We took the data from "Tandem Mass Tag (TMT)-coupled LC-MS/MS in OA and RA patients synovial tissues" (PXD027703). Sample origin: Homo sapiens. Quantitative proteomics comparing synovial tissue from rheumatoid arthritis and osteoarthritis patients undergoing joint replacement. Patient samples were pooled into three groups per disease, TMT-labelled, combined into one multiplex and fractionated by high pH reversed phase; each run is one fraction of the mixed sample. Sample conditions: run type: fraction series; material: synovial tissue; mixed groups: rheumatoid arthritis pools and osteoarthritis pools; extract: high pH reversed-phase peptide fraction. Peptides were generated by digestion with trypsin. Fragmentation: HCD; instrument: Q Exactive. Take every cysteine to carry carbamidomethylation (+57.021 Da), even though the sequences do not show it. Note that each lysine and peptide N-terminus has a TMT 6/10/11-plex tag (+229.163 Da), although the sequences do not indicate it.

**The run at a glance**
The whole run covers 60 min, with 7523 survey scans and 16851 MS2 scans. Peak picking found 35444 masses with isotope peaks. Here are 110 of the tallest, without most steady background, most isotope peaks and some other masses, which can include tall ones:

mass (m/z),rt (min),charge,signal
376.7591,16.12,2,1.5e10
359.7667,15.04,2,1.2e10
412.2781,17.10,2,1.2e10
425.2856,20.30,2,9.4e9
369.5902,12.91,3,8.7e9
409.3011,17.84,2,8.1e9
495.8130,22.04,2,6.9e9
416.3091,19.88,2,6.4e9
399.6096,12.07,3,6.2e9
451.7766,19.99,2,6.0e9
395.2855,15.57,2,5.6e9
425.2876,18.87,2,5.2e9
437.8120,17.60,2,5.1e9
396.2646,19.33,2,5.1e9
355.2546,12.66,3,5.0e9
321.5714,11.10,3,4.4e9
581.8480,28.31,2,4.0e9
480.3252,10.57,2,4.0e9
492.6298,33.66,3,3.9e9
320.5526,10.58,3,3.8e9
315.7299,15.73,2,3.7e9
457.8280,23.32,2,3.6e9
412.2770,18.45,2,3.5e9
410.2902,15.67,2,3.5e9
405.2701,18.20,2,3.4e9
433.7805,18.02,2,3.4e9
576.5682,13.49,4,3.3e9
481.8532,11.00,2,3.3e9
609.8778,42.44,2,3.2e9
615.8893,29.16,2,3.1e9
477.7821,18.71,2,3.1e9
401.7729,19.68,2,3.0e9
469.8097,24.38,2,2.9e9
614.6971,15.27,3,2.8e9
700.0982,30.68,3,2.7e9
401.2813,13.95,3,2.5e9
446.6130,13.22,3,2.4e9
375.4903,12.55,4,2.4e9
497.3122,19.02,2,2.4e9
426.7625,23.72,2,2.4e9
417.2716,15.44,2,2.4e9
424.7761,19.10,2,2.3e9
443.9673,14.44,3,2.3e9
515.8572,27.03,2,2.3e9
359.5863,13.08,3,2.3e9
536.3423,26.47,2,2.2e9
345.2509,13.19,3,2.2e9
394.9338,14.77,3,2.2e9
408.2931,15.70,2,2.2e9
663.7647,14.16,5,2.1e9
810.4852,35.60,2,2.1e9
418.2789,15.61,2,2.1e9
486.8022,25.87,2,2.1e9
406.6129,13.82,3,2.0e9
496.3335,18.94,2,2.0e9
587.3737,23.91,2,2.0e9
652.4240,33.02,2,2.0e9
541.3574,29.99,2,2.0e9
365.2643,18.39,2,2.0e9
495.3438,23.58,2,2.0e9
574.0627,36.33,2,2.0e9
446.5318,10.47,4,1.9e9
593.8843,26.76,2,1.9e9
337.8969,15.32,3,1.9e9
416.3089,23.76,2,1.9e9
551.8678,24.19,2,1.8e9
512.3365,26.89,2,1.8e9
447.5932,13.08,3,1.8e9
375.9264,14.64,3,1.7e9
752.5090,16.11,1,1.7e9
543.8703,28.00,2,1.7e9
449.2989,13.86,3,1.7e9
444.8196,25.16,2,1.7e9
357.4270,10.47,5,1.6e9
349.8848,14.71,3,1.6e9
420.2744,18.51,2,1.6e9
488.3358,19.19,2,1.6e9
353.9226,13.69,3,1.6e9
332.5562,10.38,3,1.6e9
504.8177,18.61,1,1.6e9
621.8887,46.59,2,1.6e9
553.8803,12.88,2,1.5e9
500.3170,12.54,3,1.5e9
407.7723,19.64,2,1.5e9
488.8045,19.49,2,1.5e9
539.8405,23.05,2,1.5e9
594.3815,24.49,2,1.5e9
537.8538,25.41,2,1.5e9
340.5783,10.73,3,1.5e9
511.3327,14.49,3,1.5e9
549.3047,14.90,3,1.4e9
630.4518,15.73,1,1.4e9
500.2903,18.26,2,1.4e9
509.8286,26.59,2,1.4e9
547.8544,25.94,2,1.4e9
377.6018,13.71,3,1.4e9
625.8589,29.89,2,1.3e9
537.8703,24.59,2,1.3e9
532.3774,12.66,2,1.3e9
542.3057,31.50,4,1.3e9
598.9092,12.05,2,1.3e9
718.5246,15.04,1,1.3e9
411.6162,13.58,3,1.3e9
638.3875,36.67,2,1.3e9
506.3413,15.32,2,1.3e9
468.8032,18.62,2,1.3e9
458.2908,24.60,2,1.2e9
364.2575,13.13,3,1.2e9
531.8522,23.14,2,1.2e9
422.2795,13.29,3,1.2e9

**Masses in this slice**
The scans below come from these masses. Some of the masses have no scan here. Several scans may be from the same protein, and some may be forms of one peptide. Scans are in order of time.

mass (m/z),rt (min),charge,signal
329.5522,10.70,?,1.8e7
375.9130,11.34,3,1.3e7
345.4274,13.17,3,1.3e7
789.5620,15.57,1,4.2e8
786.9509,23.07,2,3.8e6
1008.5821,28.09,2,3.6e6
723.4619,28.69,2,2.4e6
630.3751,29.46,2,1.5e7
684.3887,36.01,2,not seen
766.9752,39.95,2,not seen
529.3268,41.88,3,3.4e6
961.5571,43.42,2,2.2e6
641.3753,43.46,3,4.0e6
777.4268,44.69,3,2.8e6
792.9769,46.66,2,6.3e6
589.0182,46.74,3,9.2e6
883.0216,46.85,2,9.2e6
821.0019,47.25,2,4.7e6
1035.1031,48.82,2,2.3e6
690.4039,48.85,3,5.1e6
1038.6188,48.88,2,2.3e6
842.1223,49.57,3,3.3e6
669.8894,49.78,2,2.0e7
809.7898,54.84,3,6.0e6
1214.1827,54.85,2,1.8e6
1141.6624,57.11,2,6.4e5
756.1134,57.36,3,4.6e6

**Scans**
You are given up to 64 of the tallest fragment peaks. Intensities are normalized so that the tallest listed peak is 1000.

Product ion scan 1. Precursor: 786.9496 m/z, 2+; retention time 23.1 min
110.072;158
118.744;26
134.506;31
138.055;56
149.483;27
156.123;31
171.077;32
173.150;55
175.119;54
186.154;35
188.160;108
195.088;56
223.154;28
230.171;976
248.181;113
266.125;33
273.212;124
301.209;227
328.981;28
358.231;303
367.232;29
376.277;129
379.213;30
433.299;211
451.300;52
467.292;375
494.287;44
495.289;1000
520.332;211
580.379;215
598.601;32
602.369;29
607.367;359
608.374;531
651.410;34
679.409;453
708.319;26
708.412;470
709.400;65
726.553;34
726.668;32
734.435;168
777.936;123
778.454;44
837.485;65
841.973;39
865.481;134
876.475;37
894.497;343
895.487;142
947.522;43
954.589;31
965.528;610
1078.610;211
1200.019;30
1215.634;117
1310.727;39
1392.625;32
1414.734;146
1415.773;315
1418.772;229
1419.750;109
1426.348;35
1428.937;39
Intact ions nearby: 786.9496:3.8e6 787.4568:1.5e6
Marked peaks: 495.289 (b3) | 230.171 (intact tag) | 965.528 (y7) | 608.374 (b4) | 708.412 (y5) | 679.409 (b5) | 467.292 (a3) | 607.367 (y4) | 894.497 (y6) | 358.231 (b2) | 301.209 (b1) | 580.379 (a4) | 520.332 (y3) | 433.299 (y2) | 1078.610 (y8) | 110.072 (H immonium) | 376.277 (y1) | 273.212 (a1) | 195.088 (internal GH) | 947.522 (y7-H2O) | 876.475 (y6-H2O) | 379.213 (internal GHIA)
First choice: AGHIAWTSSGK
Confidence in the match: confident, 99%
Protein: Apolipoprotein B-100 (APOB, P04114)

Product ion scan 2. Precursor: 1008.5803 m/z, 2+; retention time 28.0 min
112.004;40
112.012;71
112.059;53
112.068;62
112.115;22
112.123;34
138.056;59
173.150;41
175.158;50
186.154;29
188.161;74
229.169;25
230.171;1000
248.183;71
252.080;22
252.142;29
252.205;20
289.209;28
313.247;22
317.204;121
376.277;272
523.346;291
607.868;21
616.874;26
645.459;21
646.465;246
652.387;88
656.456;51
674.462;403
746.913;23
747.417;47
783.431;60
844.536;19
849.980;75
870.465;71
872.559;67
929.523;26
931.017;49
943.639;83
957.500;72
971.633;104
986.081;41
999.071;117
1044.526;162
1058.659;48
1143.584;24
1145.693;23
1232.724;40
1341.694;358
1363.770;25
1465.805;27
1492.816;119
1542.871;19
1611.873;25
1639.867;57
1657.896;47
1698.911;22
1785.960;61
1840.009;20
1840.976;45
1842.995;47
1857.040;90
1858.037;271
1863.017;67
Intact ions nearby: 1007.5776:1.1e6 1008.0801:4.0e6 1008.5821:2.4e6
Marked peaks: 230.171 (intact tag) | 674.462 (b2) | 1341.694 (y10) | 523.346 (y2) | 376.277 (y1) | 646.465 (a2) | 1044.526 (y7) | 317.204 (b1) | 1492.816 (b10) | 999.071 (parent-H2O^2) | 971.633 (b5) | 652.387 (y3) | 943.639 (a5) | 849.980 (y11^2) | 957.500 (y6) | 870.465 (y5) | 872.559 (b4) | 783.431 (y4) | 1639.867 (b11) | 656.456 (b2-H2O) | 1058.659 (b6) | 747.417 (b10^2 iso1) | 1232.724 (b8) | 289.209 (a1) | 616.874 (b8^2) | 1363.770 (b9) | 1143.584 (y8) | 1145.693 (b7) | 746.913 (b10^2) | 607.868 (b8-H2O^2)
First choice: SKPTVSSSMEFK isolated at M+1
Confidence in the match: confident, 99%
Protein: Apolipoprotein B-100 (APOB, P04114)

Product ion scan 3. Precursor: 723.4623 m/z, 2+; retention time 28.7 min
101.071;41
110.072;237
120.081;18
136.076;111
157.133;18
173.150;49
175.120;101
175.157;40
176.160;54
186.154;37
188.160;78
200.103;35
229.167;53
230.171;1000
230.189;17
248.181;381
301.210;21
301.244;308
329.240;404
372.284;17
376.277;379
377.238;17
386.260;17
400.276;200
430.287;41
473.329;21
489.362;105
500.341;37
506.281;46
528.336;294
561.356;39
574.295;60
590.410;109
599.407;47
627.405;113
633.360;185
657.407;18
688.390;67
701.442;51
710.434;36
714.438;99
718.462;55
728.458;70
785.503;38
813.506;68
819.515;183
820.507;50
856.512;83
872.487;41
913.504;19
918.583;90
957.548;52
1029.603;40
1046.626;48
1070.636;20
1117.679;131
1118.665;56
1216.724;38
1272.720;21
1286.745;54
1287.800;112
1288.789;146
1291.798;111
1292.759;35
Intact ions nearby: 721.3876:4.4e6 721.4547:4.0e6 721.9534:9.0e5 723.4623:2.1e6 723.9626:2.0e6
Marked peaks: 230.171 (intact tag) | 329.240 (b1) | 376.277 (y1) | 301.244 (a1) | 528.336 (b3) | 400.276 (b2) | 819.515 (y5) | 1117.679 (y8) | 627.405 (b4) | 590.410 (y3) | 489.362 (y2) | 918.583 (y6) | 856.512 (b6) | 728.458 (b5) | 718.462 (y4) | 701.442 (y4-NH3) | 599.407 (a4) | 101.071 (Q immonium) | 500.341 (a3) | 710.434 (b5-H2O) | 200.103 (internal AQ) | 1070.636 (b8) | 372.284 (a2)
First choice: VAQVTQTLK
Confidence in the match: confident, 99%
Protein: Apolipoprotein B-100 (APOB, P04114)

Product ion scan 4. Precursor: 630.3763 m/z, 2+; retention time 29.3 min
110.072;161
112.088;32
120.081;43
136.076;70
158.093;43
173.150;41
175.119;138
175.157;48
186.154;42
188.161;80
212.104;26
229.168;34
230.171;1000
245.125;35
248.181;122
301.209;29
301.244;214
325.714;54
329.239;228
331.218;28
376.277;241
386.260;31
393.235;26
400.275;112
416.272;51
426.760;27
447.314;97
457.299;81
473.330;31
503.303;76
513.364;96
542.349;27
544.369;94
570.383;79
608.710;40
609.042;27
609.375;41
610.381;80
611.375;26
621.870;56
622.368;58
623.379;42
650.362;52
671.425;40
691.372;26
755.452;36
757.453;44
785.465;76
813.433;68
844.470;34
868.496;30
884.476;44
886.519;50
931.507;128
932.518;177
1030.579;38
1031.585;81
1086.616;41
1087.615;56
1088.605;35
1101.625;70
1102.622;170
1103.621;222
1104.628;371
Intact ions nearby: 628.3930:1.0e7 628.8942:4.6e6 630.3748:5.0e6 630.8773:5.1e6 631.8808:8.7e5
Marked peaks: 230.171 (intact tag) | 376.277 (y1) | 329.239 (b1) | 301.244 (a1) | 931.507 (y6) | 447.314 (y2) | 610.381 (y3) | 503.303 (b3) | 136.076 (Y immonium) | 813.433 (b5) | 622.368 (parent-NH3^2 iso1) | 621.870 (parent-NH3^2) | 650.362 (b4) | 416.272 (b2) | 884.476 (b6) | 757.453 (y4) | 120.081 (F immonium) | 844.470 (y5)
First choice: VSSFYAK
Confidence in the match: confident, 99%
Protein: Apolipoprotein B-100 (APOB, P04114)

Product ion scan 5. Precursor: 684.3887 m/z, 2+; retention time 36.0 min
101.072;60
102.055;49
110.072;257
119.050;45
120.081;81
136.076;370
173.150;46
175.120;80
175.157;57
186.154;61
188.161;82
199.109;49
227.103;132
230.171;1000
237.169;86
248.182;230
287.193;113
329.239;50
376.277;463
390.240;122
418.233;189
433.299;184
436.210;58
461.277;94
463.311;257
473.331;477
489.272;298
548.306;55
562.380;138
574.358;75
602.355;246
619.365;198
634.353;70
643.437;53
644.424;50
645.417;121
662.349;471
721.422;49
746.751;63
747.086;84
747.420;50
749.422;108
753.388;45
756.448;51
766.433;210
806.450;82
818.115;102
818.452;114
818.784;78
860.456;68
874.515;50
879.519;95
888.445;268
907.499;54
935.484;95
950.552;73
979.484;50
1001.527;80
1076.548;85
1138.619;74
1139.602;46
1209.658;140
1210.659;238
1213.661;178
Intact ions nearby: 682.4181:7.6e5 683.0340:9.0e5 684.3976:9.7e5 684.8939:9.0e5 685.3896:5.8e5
Marked peaks: 230.171 (intact tag) | 376.277 (y1) | 489.272 (b3) | 602.355 (b4) | 766.433 (y5) | 619.365 (y4) | 418.233 (b2) | 433.299 (y2) | 390.240 (a2) | 287.193 (b1) | 749.422 (b5) | 935.484 (b7) | 879.519 (y6) | 461.277 (a3) | 806.450 (b6) | 120.081 (F immonium) | 574.358 (a4) | 950.552 (y7) | 907.499 (a7) | 102.055 (E immonium)
First choice: GMALFGEGK
Confidence in the match: fairly confident, 90%
Protein: Apolipoprotein B-100 (APOB, P04114)

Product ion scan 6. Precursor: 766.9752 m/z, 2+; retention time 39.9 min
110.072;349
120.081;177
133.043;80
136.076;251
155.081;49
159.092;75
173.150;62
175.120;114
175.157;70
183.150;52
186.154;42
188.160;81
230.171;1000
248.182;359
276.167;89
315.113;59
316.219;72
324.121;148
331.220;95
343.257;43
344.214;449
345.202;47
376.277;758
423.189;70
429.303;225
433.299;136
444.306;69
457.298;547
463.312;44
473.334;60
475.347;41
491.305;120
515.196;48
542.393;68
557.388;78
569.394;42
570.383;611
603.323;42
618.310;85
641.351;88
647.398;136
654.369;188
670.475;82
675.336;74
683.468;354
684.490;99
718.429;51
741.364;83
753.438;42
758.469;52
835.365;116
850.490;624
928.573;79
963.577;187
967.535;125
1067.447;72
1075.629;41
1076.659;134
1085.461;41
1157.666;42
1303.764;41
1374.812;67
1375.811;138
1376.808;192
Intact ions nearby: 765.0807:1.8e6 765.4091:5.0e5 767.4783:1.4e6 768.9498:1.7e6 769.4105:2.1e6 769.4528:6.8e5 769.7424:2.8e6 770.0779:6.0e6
Marked peaks: 230.171 (intact tag) | 376.277 (y1) | 850.490 (y5) | 570.383 (b3) | 457.298 (b2) | 344.214 (b1) | 683.468 (b4) | 136.076 (Y immonium) | 429.303 (a2) | 654.369 (y3) | 963.577 (y6) | 1076.659 (y7) | 491.305 (y2) | 316.219 (a1) | 542.393 (a3) | 758.469 (parent-NH3^2) | 753.438 (y4)
First choice: NIILPVYDK
Confidence in the match: fairly confident, 90%
Protein: Apolipoprotein B-100 (APOB, P04114)

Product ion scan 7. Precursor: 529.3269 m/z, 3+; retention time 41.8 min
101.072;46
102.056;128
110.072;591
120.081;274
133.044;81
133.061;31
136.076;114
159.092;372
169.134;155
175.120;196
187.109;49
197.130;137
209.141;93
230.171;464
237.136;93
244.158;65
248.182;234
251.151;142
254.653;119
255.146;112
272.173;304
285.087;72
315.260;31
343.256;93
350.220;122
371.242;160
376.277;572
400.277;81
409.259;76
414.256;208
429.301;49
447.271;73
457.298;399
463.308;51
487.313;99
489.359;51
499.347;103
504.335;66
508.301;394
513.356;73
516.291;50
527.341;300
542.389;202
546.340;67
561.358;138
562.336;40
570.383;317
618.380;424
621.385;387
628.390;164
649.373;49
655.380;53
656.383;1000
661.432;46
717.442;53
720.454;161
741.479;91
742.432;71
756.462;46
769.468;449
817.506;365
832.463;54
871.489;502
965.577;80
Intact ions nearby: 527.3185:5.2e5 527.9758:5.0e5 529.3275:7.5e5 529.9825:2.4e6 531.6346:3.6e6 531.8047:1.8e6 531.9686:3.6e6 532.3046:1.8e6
Marked peaks: 656.383 (b4) | 110.072 (H immonium) | 230.171 (intact tag) | 769.468 (b5) | 508.301 (y4) | 621.385 (y5) | 817.506 (y7) | 272.173 (y2) | 527.341 (b3) | 414.256 (b2) | 175.120 (y1) | 628.390 (a4) | 720.454 (y6) | 371.242 (y3) | 169.134 (internal PV-CO) | 251.151 (internal LH) | 197.130 (internal PV) | 102.056 (E immonium) | 350.220 (internal VLH) | 254.653 (y4^2) | 255.146 (y2-NH3) | 499.347 (a3) | 209.141 (internal HV-CO) | 237.136 (internal HV) | 409.259 (y7^2) | 447.271 (internal PVLH) | 546.340 (internal PVLHV)
First choice: PSLELPVLHVPR
Confidence in the match: confident, 99%
Protein: Apolipoprotein B-100 (APOB, P04114)

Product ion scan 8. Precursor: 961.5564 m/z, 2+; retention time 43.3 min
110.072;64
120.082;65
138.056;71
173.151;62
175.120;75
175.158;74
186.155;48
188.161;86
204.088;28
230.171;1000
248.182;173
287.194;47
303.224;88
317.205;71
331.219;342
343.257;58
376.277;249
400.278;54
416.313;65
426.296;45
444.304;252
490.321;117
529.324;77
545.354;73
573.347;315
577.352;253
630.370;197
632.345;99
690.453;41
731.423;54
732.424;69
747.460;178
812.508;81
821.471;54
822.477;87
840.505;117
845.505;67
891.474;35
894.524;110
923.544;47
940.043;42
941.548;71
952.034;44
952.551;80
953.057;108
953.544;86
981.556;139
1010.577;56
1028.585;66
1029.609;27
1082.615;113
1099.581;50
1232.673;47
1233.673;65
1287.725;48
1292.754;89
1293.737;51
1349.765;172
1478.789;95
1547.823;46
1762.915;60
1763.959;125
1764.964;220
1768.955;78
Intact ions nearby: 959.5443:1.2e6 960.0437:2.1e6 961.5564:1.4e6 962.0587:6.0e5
Marked peaks: 230.171 (intact tag) | 331.219 (b1) | 573.347 (b3) | 577.352 (y3) | 444.304 (b2) | 376.277 (y1) | 630.370 (b4) | 747.460 (y5) | 1349.765 (y11) | 981.556 (y7) | 490.321 (y2) | 840.505 (b6) | 1082.615 (y8) | 894.524 (y6) | 953.057 (parent-H2O^2 iso1) | 1292.754 (y10) | 303.224 (a1) | 812.508 (a6) | 952.551 (parent-H2O^2) | 545.354 (a3) | 941.548 (b7) | 1028.585 (b8) | 416.313 (a2) | 120.082 (F immonium) | 1233.673 (b10 iso1) | 1010.577 (b8-H2O) | 1232.673 (b10) | 923.544 (b7-H2O) | 426.296 (b2-H2O)
First choice: TIEGPLTSFGLSNK
Confidence in the match: confident, 99%
Protein: Apolipoprotein B-100 (APOB, P04114)

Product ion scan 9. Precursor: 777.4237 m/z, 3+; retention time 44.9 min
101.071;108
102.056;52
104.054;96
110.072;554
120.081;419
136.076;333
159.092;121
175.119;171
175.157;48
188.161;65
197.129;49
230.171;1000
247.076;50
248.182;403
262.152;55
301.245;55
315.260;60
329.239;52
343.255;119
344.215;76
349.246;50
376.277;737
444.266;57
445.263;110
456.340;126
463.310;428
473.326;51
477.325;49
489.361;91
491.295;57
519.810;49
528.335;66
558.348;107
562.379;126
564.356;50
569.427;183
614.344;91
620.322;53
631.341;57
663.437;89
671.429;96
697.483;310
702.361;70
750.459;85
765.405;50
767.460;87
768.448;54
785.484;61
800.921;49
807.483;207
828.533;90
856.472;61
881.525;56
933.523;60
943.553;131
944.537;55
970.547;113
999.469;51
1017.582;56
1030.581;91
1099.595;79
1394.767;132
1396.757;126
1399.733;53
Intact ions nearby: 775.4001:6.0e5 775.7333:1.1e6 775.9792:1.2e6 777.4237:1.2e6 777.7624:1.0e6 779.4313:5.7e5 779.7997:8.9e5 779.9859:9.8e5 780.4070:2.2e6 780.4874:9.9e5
Marked peaks: 230.171 (intact tag) | 376.277 (y1) | 463.310 (y2) | 136.076 (Y immonium) | 697.483 (b4) | 807.483 (y6) | 569.427 (b3) | 943.553 (b6) | 456.340 (b2) | 562.379 (y3) | 343.255 (b1) | 970.547 (y7) | 101.071 (Q immonium) | 104.054 (M immonium) | 1030.581 (b7) | 828.533 (b5) | 750.459 (y5) | 315.260 (a1)
First choice: LLLQMDSSATAYGSTVSK
Confidence in the match: fairly confident, 90%
Protein: Apolipoprotein B-100 (APOB, P04114)

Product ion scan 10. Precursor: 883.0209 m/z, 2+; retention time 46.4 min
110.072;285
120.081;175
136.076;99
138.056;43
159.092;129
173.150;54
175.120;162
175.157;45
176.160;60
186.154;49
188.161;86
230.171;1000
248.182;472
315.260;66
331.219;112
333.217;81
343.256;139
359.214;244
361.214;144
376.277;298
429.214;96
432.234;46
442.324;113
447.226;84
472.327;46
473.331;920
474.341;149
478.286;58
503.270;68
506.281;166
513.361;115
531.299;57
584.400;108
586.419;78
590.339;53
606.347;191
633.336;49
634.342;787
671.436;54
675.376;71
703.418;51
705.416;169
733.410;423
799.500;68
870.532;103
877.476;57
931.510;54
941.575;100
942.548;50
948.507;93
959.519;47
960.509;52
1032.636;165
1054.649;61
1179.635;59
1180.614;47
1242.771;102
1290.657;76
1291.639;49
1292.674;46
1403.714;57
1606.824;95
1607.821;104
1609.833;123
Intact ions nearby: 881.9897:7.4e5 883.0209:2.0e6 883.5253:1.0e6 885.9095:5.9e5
Marked peaks: 230.171 (intact tag) | 473.331 (y2) | 634.342 (b3) | 733.410 (b4) | 376.277 (y1) | 359.214 (b1) | 606.347 (a3) | 120.081 (F immonium) | 705.416 (a4) | 506.281 (b2) | 1032.636 (y7) | 331.219 (a1) | 447.226 (internal PTFT) | 586.419 (y3) | 1179.635 (b8) | 478.286 (a2) | 931.510 (b6)
First choice: EFQVPTFTIPK
Confidence in the match: confident, 99%
Protein: Apolipoprotein B-100 (APOB, P04114)

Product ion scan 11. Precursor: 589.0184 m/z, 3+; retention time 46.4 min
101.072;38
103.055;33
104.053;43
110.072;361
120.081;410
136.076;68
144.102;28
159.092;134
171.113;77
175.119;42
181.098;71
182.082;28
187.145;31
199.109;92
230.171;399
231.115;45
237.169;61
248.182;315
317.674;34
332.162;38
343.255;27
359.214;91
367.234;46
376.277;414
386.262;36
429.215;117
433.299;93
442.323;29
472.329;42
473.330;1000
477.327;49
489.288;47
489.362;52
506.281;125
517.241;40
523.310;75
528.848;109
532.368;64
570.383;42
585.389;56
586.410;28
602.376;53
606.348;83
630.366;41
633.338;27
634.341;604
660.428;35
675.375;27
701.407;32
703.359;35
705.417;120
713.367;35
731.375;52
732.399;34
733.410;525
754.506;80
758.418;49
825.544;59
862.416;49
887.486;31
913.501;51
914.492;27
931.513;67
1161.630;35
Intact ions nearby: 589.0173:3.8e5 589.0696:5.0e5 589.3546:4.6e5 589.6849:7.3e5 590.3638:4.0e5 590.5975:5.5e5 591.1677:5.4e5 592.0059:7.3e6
The same neutral mass as scan 10, at another charge and at about the same time. Recurring here: scan 10's b1, b2, b3, b4, b6, y1, y2 and y3.
Marked peaks: 473.330 (y2) | 634.341 (b3) | 733.410 (b4) | 376.277 (y1) | 120.081 (F immonium) | 230.171 (intact tag) | 506.281 (b2) | 705.417 (a4) | 199.109 (internal PT) | 359.214 (b1) | 606.348 (a3) | 171.113 (internal PT-CO) | 181.098 (internal PT-H2O) | 931.513 (b6) | 237.169 (y2^2) | 913.501 (b6-H2O) | 101.072 (Q immonium) | 586.410 (y3) | 914.492 (b6-NH3)
First choice: EFQVPTFTIPK
Confidence in the match: confident, 99%
Protein: Apolipoprotein B-100 (APOB, P04114)

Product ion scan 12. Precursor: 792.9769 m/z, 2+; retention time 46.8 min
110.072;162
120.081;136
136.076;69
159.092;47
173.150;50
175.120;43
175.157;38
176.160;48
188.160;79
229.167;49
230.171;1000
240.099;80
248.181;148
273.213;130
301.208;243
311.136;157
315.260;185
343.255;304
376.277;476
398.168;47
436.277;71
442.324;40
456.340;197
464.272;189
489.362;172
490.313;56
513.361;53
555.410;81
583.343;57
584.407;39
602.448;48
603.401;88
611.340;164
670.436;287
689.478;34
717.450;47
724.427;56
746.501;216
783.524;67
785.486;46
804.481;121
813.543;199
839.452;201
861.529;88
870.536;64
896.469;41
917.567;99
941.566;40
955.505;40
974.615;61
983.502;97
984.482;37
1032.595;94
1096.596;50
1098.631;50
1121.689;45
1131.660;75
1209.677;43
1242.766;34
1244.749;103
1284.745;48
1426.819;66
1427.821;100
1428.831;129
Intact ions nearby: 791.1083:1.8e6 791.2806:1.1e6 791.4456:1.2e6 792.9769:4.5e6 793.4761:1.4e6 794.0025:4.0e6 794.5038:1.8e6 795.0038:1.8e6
Marked peaks: 230.171 (intact tag) | 376.277 (y1) | 301.208 (b1) | 746.501 (y5) | 839.452 (b5) | 464.272 (b2) | 489.362 (y2) | 611.340 (b3) | 120.081 (F immonium) | 273.213 (a1) | 983.502 (b7) | 861.529 (y6) | 436.277 (a2) | 136.076 (Y immonium) | 974.615 (y7) | 583.343 (a3) | 724.427 (b4) | 1096.596 (b8) | 1284.745 (y9) | 602.448 (y3) | 1121.689 (y8) | 1209.677 (b9) | 896.469 (b6) | 689.478 (y4)
First choice: AYFLDGSLLK
Confidence in the match: confident, 99%
Protein: Spectrin alpha chain, erythrocytic 1 (SPTA1, P02549)

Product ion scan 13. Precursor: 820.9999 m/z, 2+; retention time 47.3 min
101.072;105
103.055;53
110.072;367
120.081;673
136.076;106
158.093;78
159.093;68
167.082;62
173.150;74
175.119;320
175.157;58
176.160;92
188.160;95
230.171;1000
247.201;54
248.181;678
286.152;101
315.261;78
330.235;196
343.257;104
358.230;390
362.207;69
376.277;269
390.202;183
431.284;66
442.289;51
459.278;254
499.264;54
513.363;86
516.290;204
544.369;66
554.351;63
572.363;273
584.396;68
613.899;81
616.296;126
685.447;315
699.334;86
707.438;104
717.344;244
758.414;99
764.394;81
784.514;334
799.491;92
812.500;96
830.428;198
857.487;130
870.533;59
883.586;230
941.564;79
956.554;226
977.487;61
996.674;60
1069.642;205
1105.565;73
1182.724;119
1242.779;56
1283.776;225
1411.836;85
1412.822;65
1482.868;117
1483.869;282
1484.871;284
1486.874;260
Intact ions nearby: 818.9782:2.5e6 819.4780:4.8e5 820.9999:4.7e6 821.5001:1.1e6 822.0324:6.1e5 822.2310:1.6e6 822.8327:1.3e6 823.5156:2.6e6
Marked peaks: 230.171 (intact tag) | 358.230 (b1) | 784.514 (b5) | 175.119 (y1) | 685.447 (b4) | 572.363 (b3) | 459.278 (b2) | 883.586 (b6) | 956.554 (y8) | 1283.776 (y11) | 1069.642 (y9) | 516.290 (y4) | 330.235 (a1) | 857.487 (y7) | 1182.724 (y10) | 101.072 (Q immonium) | 286.152 (y2-NH3) | 758.414 (y6) | 158.093 (y1-NH3) | 431.284 (a2) | 544.369 (a3) | 554.351 (b3-H2O) | 996.674 (b7) | 499.264 (y4-NH3)
First choice: QTIIVVLENVQR
Confidence in the match: confident, 99%
Protein: Apolipoprotein B-100 (APOB, P04114)

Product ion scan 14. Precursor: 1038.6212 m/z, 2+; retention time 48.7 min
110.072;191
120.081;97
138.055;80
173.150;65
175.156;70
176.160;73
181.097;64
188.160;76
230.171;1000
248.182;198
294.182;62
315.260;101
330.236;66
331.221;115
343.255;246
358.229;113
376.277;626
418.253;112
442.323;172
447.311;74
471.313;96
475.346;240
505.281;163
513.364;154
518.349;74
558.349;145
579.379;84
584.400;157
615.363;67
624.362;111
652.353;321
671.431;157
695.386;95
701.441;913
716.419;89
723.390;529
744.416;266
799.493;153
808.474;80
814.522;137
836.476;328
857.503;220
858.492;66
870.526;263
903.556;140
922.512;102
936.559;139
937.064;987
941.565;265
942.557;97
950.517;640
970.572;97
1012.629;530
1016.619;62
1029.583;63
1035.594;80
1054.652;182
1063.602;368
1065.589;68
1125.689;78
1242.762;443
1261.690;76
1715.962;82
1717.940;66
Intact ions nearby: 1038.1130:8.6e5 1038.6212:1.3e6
Marked peaks: 230.171 (intact tag) | 701.441 (y4) | 950.517 (b7) | 376.277 (y1) | 1012.629 (y7) | 723.390 (b5) | 1063.602 (b8) | 836.476 (b6) | 652.353 (b4) | 475.346 (y2) | 505.281 (b3) | 814.522 (y5) | 331.221 (b1) | 418.253 (b2) | 624.362 (a4) | 120.081 (F immonium) | 808.474 (a6)
First choice: TSSFALNLPTLPEVK isolated at M+1
Confidence in the match: confident, 99%
Protein: Apolipoprotein B-100 (APOB, P04114)

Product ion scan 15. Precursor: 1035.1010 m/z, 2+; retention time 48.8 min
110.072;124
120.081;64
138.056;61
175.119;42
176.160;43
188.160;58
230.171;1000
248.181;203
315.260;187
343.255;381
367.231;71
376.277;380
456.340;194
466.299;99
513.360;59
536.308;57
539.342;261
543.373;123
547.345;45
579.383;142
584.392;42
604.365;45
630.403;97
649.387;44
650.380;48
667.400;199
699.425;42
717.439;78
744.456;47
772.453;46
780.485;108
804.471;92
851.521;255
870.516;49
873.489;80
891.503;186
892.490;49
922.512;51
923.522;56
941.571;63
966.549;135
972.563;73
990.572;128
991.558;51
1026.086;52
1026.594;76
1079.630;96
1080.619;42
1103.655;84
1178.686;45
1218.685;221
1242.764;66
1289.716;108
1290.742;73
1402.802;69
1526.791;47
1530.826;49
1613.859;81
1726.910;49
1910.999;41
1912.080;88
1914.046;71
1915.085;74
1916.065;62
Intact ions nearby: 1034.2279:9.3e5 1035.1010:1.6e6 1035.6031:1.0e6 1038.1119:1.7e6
Marked peaks: 230.171 (intact tag) | 343.255 (b1) | 376.277 (y1) | 539.342 (y2) | 851.521 (y5) | 1218.685 (b10) | 667.400 (y3) | 456.340 (b2) | 315.260 (a1) | 891.503 (b7) | 966.549 (y6) | 990.572 (b8) | 543.373 (b3) | 780.485 (y4) | 1289.716 (b11) | 630.403 (b4) | 1079.630 (y7) | 804.471 (b6) | 1103.655 (b9) | 1613.859 (y13) | 873.489 (b7-H2O) | 717.439 (b5) | 1026.594 (parent-NH3^2) | 972.563 (b8-H2O) | 1402.802 (b12) | 650.380 (y3-NH3) | 649.387 (y3-H2O) | 699.425 (b5-H2O)
First choice: LLSSSSSVIDALQYK
Confidence in the match: confident, 99%
Protein: Apolipoprotein B-100 (APOB, P04114)

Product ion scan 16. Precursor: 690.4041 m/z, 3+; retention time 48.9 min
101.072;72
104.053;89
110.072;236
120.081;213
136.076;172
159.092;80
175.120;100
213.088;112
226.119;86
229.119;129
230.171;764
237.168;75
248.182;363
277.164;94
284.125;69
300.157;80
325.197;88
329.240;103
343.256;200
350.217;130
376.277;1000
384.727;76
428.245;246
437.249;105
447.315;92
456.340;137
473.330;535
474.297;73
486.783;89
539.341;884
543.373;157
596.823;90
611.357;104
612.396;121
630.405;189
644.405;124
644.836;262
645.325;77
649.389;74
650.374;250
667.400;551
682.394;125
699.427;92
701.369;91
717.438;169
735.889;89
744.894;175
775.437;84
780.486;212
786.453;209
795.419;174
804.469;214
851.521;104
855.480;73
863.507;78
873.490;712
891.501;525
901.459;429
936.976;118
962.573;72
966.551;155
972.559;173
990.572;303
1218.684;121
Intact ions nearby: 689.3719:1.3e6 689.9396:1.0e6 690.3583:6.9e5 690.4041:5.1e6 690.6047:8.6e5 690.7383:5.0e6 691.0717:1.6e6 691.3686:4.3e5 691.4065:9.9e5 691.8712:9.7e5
The same neutral mass as scan 15, in a different charge state and at about the same time. Shared peaks include that scan's b8, b10, y1, y2, y3, y4, y5 and y6.
Marked peaks: 376.277 (y1) | 539.341 (y2) | 230.171 (intact tag) | 873.490 (b7-H2O) | 667.400 (y3) | 891.501 (b7) | 990.572 (b8) | 650.374 (y3-NH3) | 804.469 (b6) | 780.486 (y4) | 786.453 (b6-H2O) | 343.256 (b1) | 630.405 (b4) | 972.559 (b8-H2O) | 136.076 (Y immonium) | 717.438 (b5) | 543.373 (b3) | 966.551 (y6) | 456.340 (b2) | 229.119 (internal ID) | 612.396 (b4-H2O) | 1218.684 (b10) | 851.521 (y5) | 699.427 (b5-H2O) | 300.157 (internal IDA) | 863.507 (a7) | 649.389 (y3-H2O) | 101.072 (Q immonium) | 962.573 (a8)
First choice: LLSSSSSVIDALQYK
Confidence in the match: confident, 99%
Protein: Apolipoprotein B-100 (APOB, P04114)

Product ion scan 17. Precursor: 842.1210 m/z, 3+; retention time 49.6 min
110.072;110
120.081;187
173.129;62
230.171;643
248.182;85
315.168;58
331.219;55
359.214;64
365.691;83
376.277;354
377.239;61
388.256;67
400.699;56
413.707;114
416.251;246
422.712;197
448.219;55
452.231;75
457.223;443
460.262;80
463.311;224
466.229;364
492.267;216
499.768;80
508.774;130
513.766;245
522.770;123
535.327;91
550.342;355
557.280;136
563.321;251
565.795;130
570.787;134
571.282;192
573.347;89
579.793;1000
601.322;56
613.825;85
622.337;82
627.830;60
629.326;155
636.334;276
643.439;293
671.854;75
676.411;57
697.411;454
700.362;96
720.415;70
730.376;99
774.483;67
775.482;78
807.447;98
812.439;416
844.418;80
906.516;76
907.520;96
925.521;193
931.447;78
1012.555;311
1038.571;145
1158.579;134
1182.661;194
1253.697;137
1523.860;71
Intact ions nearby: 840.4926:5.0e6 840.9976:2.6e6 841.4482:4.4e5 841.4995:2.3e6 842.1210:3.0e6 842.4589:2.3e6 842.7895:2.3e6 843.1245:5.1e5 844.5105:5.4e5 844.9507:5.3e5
Marked peaks: 579.793 (b8^2) | 230.171 (intact tag) | 697.411 (y4) | 457.223 (b6-H2O^2) | 812.439 (y5) | 466.229 (b6^2) | 550.342 (y3) | 376.277 (y1) | 1012.555 (y7) | 636.334 (b9^2) | 563.321 (y8^2) | 513.766 (b7-H2O^2) | 463.311 (y2) | 492.267 (b2) | 422.712 (b5^2) | 1182.661 (y9) | 925.521 (y6) | 571.282 (b8-NH3^2) | 120.081 (F immonium) | 629.326 (b3) | 1253.697 (y10) | 1158.579 (b8) | 570.787 (b8-H2O^2) | 522.770 (b7^2) | 413.707 (b5-H2O^2) | 110.072 (H immonium) | 730.376 (b4) | 700.362 (b11^2) | 907.520 (y6-H2O) | 365.691 (b4^2) | 844.418 (b5) | 931.447 (b6) | 671.854 (b10^2) | 377.239 (b1) | 315.168 (b3^2)
First choice: FDHTNSLNIAGLSLDFSSK
Confidence in the match: confident, 99%
Protein: Apolipoprotein B-100 (APOB, P04114)

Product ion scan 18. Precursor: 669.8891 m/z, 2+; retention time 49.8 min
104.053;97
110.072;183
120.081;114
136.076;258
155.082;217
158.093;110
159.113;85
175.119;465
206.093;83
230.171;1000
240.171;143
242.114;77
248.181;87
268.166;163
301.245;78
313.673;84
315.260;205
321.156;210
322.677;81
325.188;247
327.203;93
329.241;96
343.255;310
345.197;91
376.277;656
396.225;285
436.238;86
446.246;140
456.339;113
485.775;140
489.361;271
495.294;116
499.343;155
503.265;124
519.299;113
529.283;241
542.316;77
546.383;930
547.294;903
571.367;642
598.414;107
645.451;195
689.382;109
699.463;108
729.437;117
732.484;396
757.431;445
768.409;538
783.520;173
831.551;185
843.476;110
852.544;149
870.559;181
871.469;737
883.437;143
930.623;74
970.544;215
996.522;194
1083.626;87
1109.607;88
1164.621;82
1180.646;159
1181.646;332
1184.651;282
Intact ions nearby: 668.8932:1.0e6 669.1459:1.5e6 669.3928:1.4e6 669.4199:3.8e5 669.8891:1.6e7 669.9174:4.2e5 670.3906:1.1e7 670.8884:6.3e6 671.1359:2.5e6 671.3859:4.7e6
Marked peaks: 230.171 (intact tag) | 571.367 (b3) | 768.409 (y6) | 175.119 (y1) | 343.255 (b1) | 136.076 (Y immonium) | 321.156 (y2-NH3) | 315.260 (a1) | 996.522 (y8) | 870.559 (b6) | 783.520 (b5) | 852.544 (b6-H2O) | 883.437 (y7) | 456.339 (b2) | 158.093 (y1-NH3) | 104.053 (M immonium)
First choice: LIDVISMYR
Confidence in the match: confident, 99%
Protein: Apolipoprotein B-100 (APOB, P04114)

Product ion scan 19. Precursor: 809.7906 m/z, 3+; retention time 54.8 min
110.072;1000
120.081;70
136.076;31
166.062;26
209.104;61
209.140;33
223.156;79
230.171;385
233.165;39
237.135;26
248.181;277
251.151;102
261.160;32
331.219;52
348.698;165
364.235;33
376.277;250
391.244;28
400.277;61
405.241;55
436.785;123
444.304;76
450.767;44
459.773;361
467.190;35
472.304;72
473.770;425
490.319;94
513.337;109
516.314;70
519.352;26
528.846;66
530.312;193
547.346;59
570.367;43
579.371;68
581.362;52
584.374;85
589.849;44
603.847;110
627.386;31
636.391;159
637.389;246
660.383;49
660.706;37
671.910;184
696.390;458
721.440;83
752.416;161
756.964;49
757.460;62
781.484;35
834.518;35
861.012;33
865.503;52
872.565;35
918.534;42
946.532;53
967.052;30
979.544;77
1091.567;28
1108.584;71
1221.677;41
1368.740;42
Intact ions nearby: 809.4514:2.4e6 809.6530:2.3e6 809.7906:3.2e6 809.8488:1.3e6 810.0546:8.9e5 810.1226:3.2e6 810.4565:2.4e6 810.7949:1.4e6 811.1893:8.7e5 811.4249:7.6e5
Marked peaks: 110.072 (H immonium) | 696.390 (b4) | 473.770 (b6^2) | 230.171 (intact tag) | 376.277 (y1) | 637.389 (y3) | 530.312 (b7^2) | 348.698 (b4^2) | 752.416 (y4) | 603.847 (b8^2) | 251.151 (internal IH) | 490.319 (y2) | 223.156 (internal IH-CO) | 979.544 (y6) | 444.304 (b2) | 1108.584 (y7) | 120.081 (F immonium) | 405.241 (b5^2) | 946.532 (b6) | 865.503 (y5) | 331.219 (b1) | 581.362 (b3) | 660.383 (b9^2) | 918.534 (a6) | 1368.740 (y9) | 1221.677 (y8) | 233.165 (internal LF-CO) | 364.235 (internal LHL) | 261.160 (internal LF) | 1091.567 (y7-NH3)
First choice: TIHDLHLFIENIDFNK
Confidence in the match: confident, 99%
Protein: Apolipoprotein B-100 (APOB, P04114)

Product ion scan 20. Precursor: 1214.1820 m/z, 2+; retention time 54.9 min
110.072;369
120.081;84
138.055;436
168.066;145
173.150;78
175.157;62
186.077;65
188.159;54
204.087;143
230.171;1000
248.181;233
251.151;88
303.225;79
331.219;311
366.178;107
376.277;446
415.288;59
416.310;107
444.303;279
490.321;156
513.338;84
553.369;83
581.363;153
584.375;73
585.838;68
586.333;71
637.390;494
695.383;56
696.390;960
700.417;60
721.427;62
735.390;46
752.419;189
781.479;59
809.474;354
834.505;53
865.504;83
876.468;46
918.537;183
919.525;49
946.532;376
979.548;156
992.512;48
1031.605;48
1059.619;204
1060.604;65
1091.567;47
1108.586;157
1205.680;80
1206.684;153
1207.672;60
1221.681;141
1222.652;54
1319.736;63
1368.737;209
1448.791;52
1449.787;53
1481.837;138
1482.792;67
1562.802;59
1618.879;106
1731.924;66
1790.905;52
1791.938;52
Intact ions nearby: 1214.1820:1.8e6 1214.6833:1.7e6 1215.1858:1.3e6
Same neutral mass as scan 19, at another charge and at about the same time. Shared peaks include that scan's y2, y3, y4, y5, y6, y7, y8 and y9.
Marked peaks: 230.171 (intact tag) | 696.390 (b4) | 637.390 (y3) | 376.277 (y1) | 946.532 (b6) | 110.072 (H immonium) | 809.474 (b5) | 331.219 (b1) | 444.303 (b2) | 1368.737 (y9) | 1059.619 (b7) | 752.419 (y4) | 918.537 (a6) | 1108.586 (y7) | 490.321 (y2) | 979.548 (y6) | 581.363 (b3) | 1206.684 (b8) | 1221.681 (y8) | 1481.837 (y10) | 366.178 (internal IHD) | 416.310 (a2) | 1618.879 (y11) | 251.151 (internal IH) | 120.081 (F immonium) | 553.369 (a3) | 865.504 (y5) | 303.225 (a1) | 781.479 (a5) | 1091.567 (y7-NH3) | 735.390 (y4-NH3)
First choice: TIHDLHLFIENIDFNK
Confidence in the match: confident, 99%
Protein: Apolipoprotein B-100 (APOB, P04114)

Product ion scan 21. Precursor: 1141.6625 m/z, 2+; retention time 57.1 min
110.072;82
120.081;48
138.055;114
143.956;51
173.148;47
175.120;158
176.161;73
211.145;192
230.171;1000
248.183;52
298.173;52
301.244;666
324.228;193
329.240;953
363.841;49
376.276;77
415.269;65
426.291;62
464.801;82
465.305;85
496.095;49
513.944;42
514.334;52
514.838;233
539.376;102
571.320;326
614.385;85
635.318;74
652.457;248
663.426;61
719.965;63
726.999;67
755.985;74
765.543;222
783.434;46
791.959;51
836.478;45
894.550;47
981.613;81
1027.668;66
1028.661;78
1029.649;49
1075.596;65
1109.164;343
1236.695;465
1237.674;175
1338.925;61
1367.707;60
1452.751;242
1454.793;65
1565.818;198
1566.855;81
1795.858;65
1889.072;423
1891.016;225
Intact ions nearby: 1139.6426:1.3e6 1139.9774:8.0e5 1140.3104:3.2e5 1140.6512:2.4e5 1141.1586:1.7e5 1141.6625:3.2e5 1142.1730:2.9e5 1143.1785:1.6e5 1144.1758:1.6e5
Marked peaks: 230.171 (intact tag) | 329.240 (b1) | 301.244 (a1) | 1236.695 (y11-CH4SO) | 1889.072 (y17-CH4SO) | 571.320 (y5-CH4SO) | 652.457 (b4) | 765.543 (b5) | 324.228 (internal PLL) | 175.120 (y1) | 539.376 (b3) | 981.613 (b7) | 635.318 (y5) | 426.291 (b2)
First choice: VPLLLSEPINIIDALEM(+15.99)R isolated at M+1
Confidence in the match: fairly confident, 85%
Protein: Apolipoprotein B-100 (APOB, P04114)

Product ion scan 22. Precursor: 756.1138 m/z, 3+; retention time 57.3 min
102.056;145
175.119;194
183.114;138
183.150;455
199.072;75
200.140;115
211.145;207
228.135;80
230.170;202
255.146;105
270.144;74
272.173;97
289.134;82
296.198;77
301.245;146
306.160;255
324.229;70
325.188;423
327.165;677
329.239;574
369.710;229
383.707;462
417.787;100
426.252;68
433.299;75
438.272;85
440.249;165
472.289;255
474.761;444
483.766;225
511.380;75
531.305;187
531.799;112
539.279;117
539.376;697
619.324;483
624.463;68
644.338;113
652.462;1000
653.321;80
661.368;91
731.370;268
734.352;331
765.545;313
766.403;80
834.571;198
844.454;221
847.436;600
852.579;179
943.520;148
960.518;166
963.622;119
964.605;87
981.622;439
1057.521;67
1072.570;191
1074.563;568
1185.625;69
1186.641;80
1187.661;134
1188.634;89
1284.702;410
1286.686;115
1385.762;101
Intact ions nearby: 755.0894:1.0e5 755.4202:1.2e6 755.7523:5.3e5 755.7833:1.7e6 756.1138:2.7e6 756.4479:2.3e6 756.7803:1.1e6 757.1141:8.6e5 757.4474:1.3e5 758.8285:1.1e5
Marked peaks: 652.462 (b4) | 539.376 (b3) | 847.436 (y7) | 329.239 (b1) | 1074.563 (y9) | 619.324 (y5) | 183.150 (internal PL-CO) | 981.622 (b7) | 325.188 (internal PIN) | 1284.702 (y11) | 734.352 (y6) | 765.545 (b5) | 306.160 (y2) | 211.145 (internal PL) | 230.170 (intact tag) | 834.571 (b6-H2O) | 175.119 (y1) | 852.579 (b6) | 960.518 (y8) | 301.245 (a1) | 102.056 (E immonium) | 200.140 (internal IN-CO) | 438.272 (internal PINI) | 289.134 (y2-NH3) | 228.135 (internal IN) | 511.380 (a3) | 324.229 (internal PLL) | 624.463 (a4)
First choice: VPLLLSEPINIIDALEMR isolated at M+1
Confidence in the match: confident, 99%
Protein: Apolipoprotein B-100 (APOB, P04114)

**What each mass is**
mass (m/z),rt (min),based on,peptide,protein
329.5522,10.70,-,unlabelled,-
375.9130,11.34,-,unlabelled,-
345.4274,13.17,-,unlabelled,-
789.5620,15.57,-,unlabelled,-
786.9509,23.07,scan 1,AGHIAWTSSGK,APOB
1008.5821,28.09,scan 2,SKPTVSSSMEFK isolated at M+1,APOB
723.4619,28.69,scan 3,VAQVTQTLK,APOB
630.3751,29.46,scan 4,VSSFYAK,APOB
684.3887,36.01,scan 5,GMALFGEGK,APOB
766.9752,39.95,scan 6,NIILPVYDK,APOB
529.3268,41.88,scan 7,PSLELPVLHVPR,APOB
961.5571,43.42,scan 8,TIEGPLTSFGLSNK,APOB
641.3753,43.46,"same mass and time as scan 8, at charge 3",TIEGPLTSFGLSNK,APOB
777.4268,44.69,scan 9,LLLQMDSSATAYGSTVSK,APOB
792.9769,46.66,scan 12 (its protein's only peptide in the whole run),AYFLDGSLLK,SPTA1 (rests on one peptide)
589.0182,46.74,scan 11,EFQVPTFTIPK,APOB
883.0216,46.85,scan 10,EFQVPTFTIPK,APOB
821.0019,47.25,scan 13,QTIIVVLENVQR,APOB
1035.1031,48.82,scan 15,LLSSSSSVIDALQYK,APOB
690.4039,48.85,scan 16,LLSSSSSVIDALQYK,APOB
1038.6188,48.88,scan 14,TSSFALNLPTLPEVK isolated at M+1,APOB
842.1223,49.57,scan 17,FDHTNSLNIAGLSLDFSSK,APOB
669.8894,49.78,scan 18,LIDVISMYR,APOB
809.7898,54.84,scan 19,TIHDLHLFIENIDFNK,APOB
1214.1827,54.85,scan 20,TIHDLHLFIENIDFNK,APOB
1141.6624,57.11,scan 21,VPLLLSEPINIIDALEM(+15.99)R isolated at M+1,APOB
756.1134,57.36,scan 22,VPLLLSEPINIIDALEMR isolated at M+1,APOB

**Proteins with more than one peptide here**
- Scans 1, 2, 3, 4, 5, 6, 7, 8, 9, 10, 11, 13, 14, 15, 16, 17, 18, 19, 20, 21 and 22: 17 peptides of Apolipoprotein B-100 (APOB, P04114). These scans cover residues 279-287, 1146-1163, 1334-1344, 1492-1498, 1751-1769, 2026-2043, 2086-2097, 2225-2240, 2916-2926, 2949-2962, 3006-3014, 3300-3311, 3366-3380, 3450-3461, 3674-3682, 3776-3790 and 4262-4270 of its 4563 residues.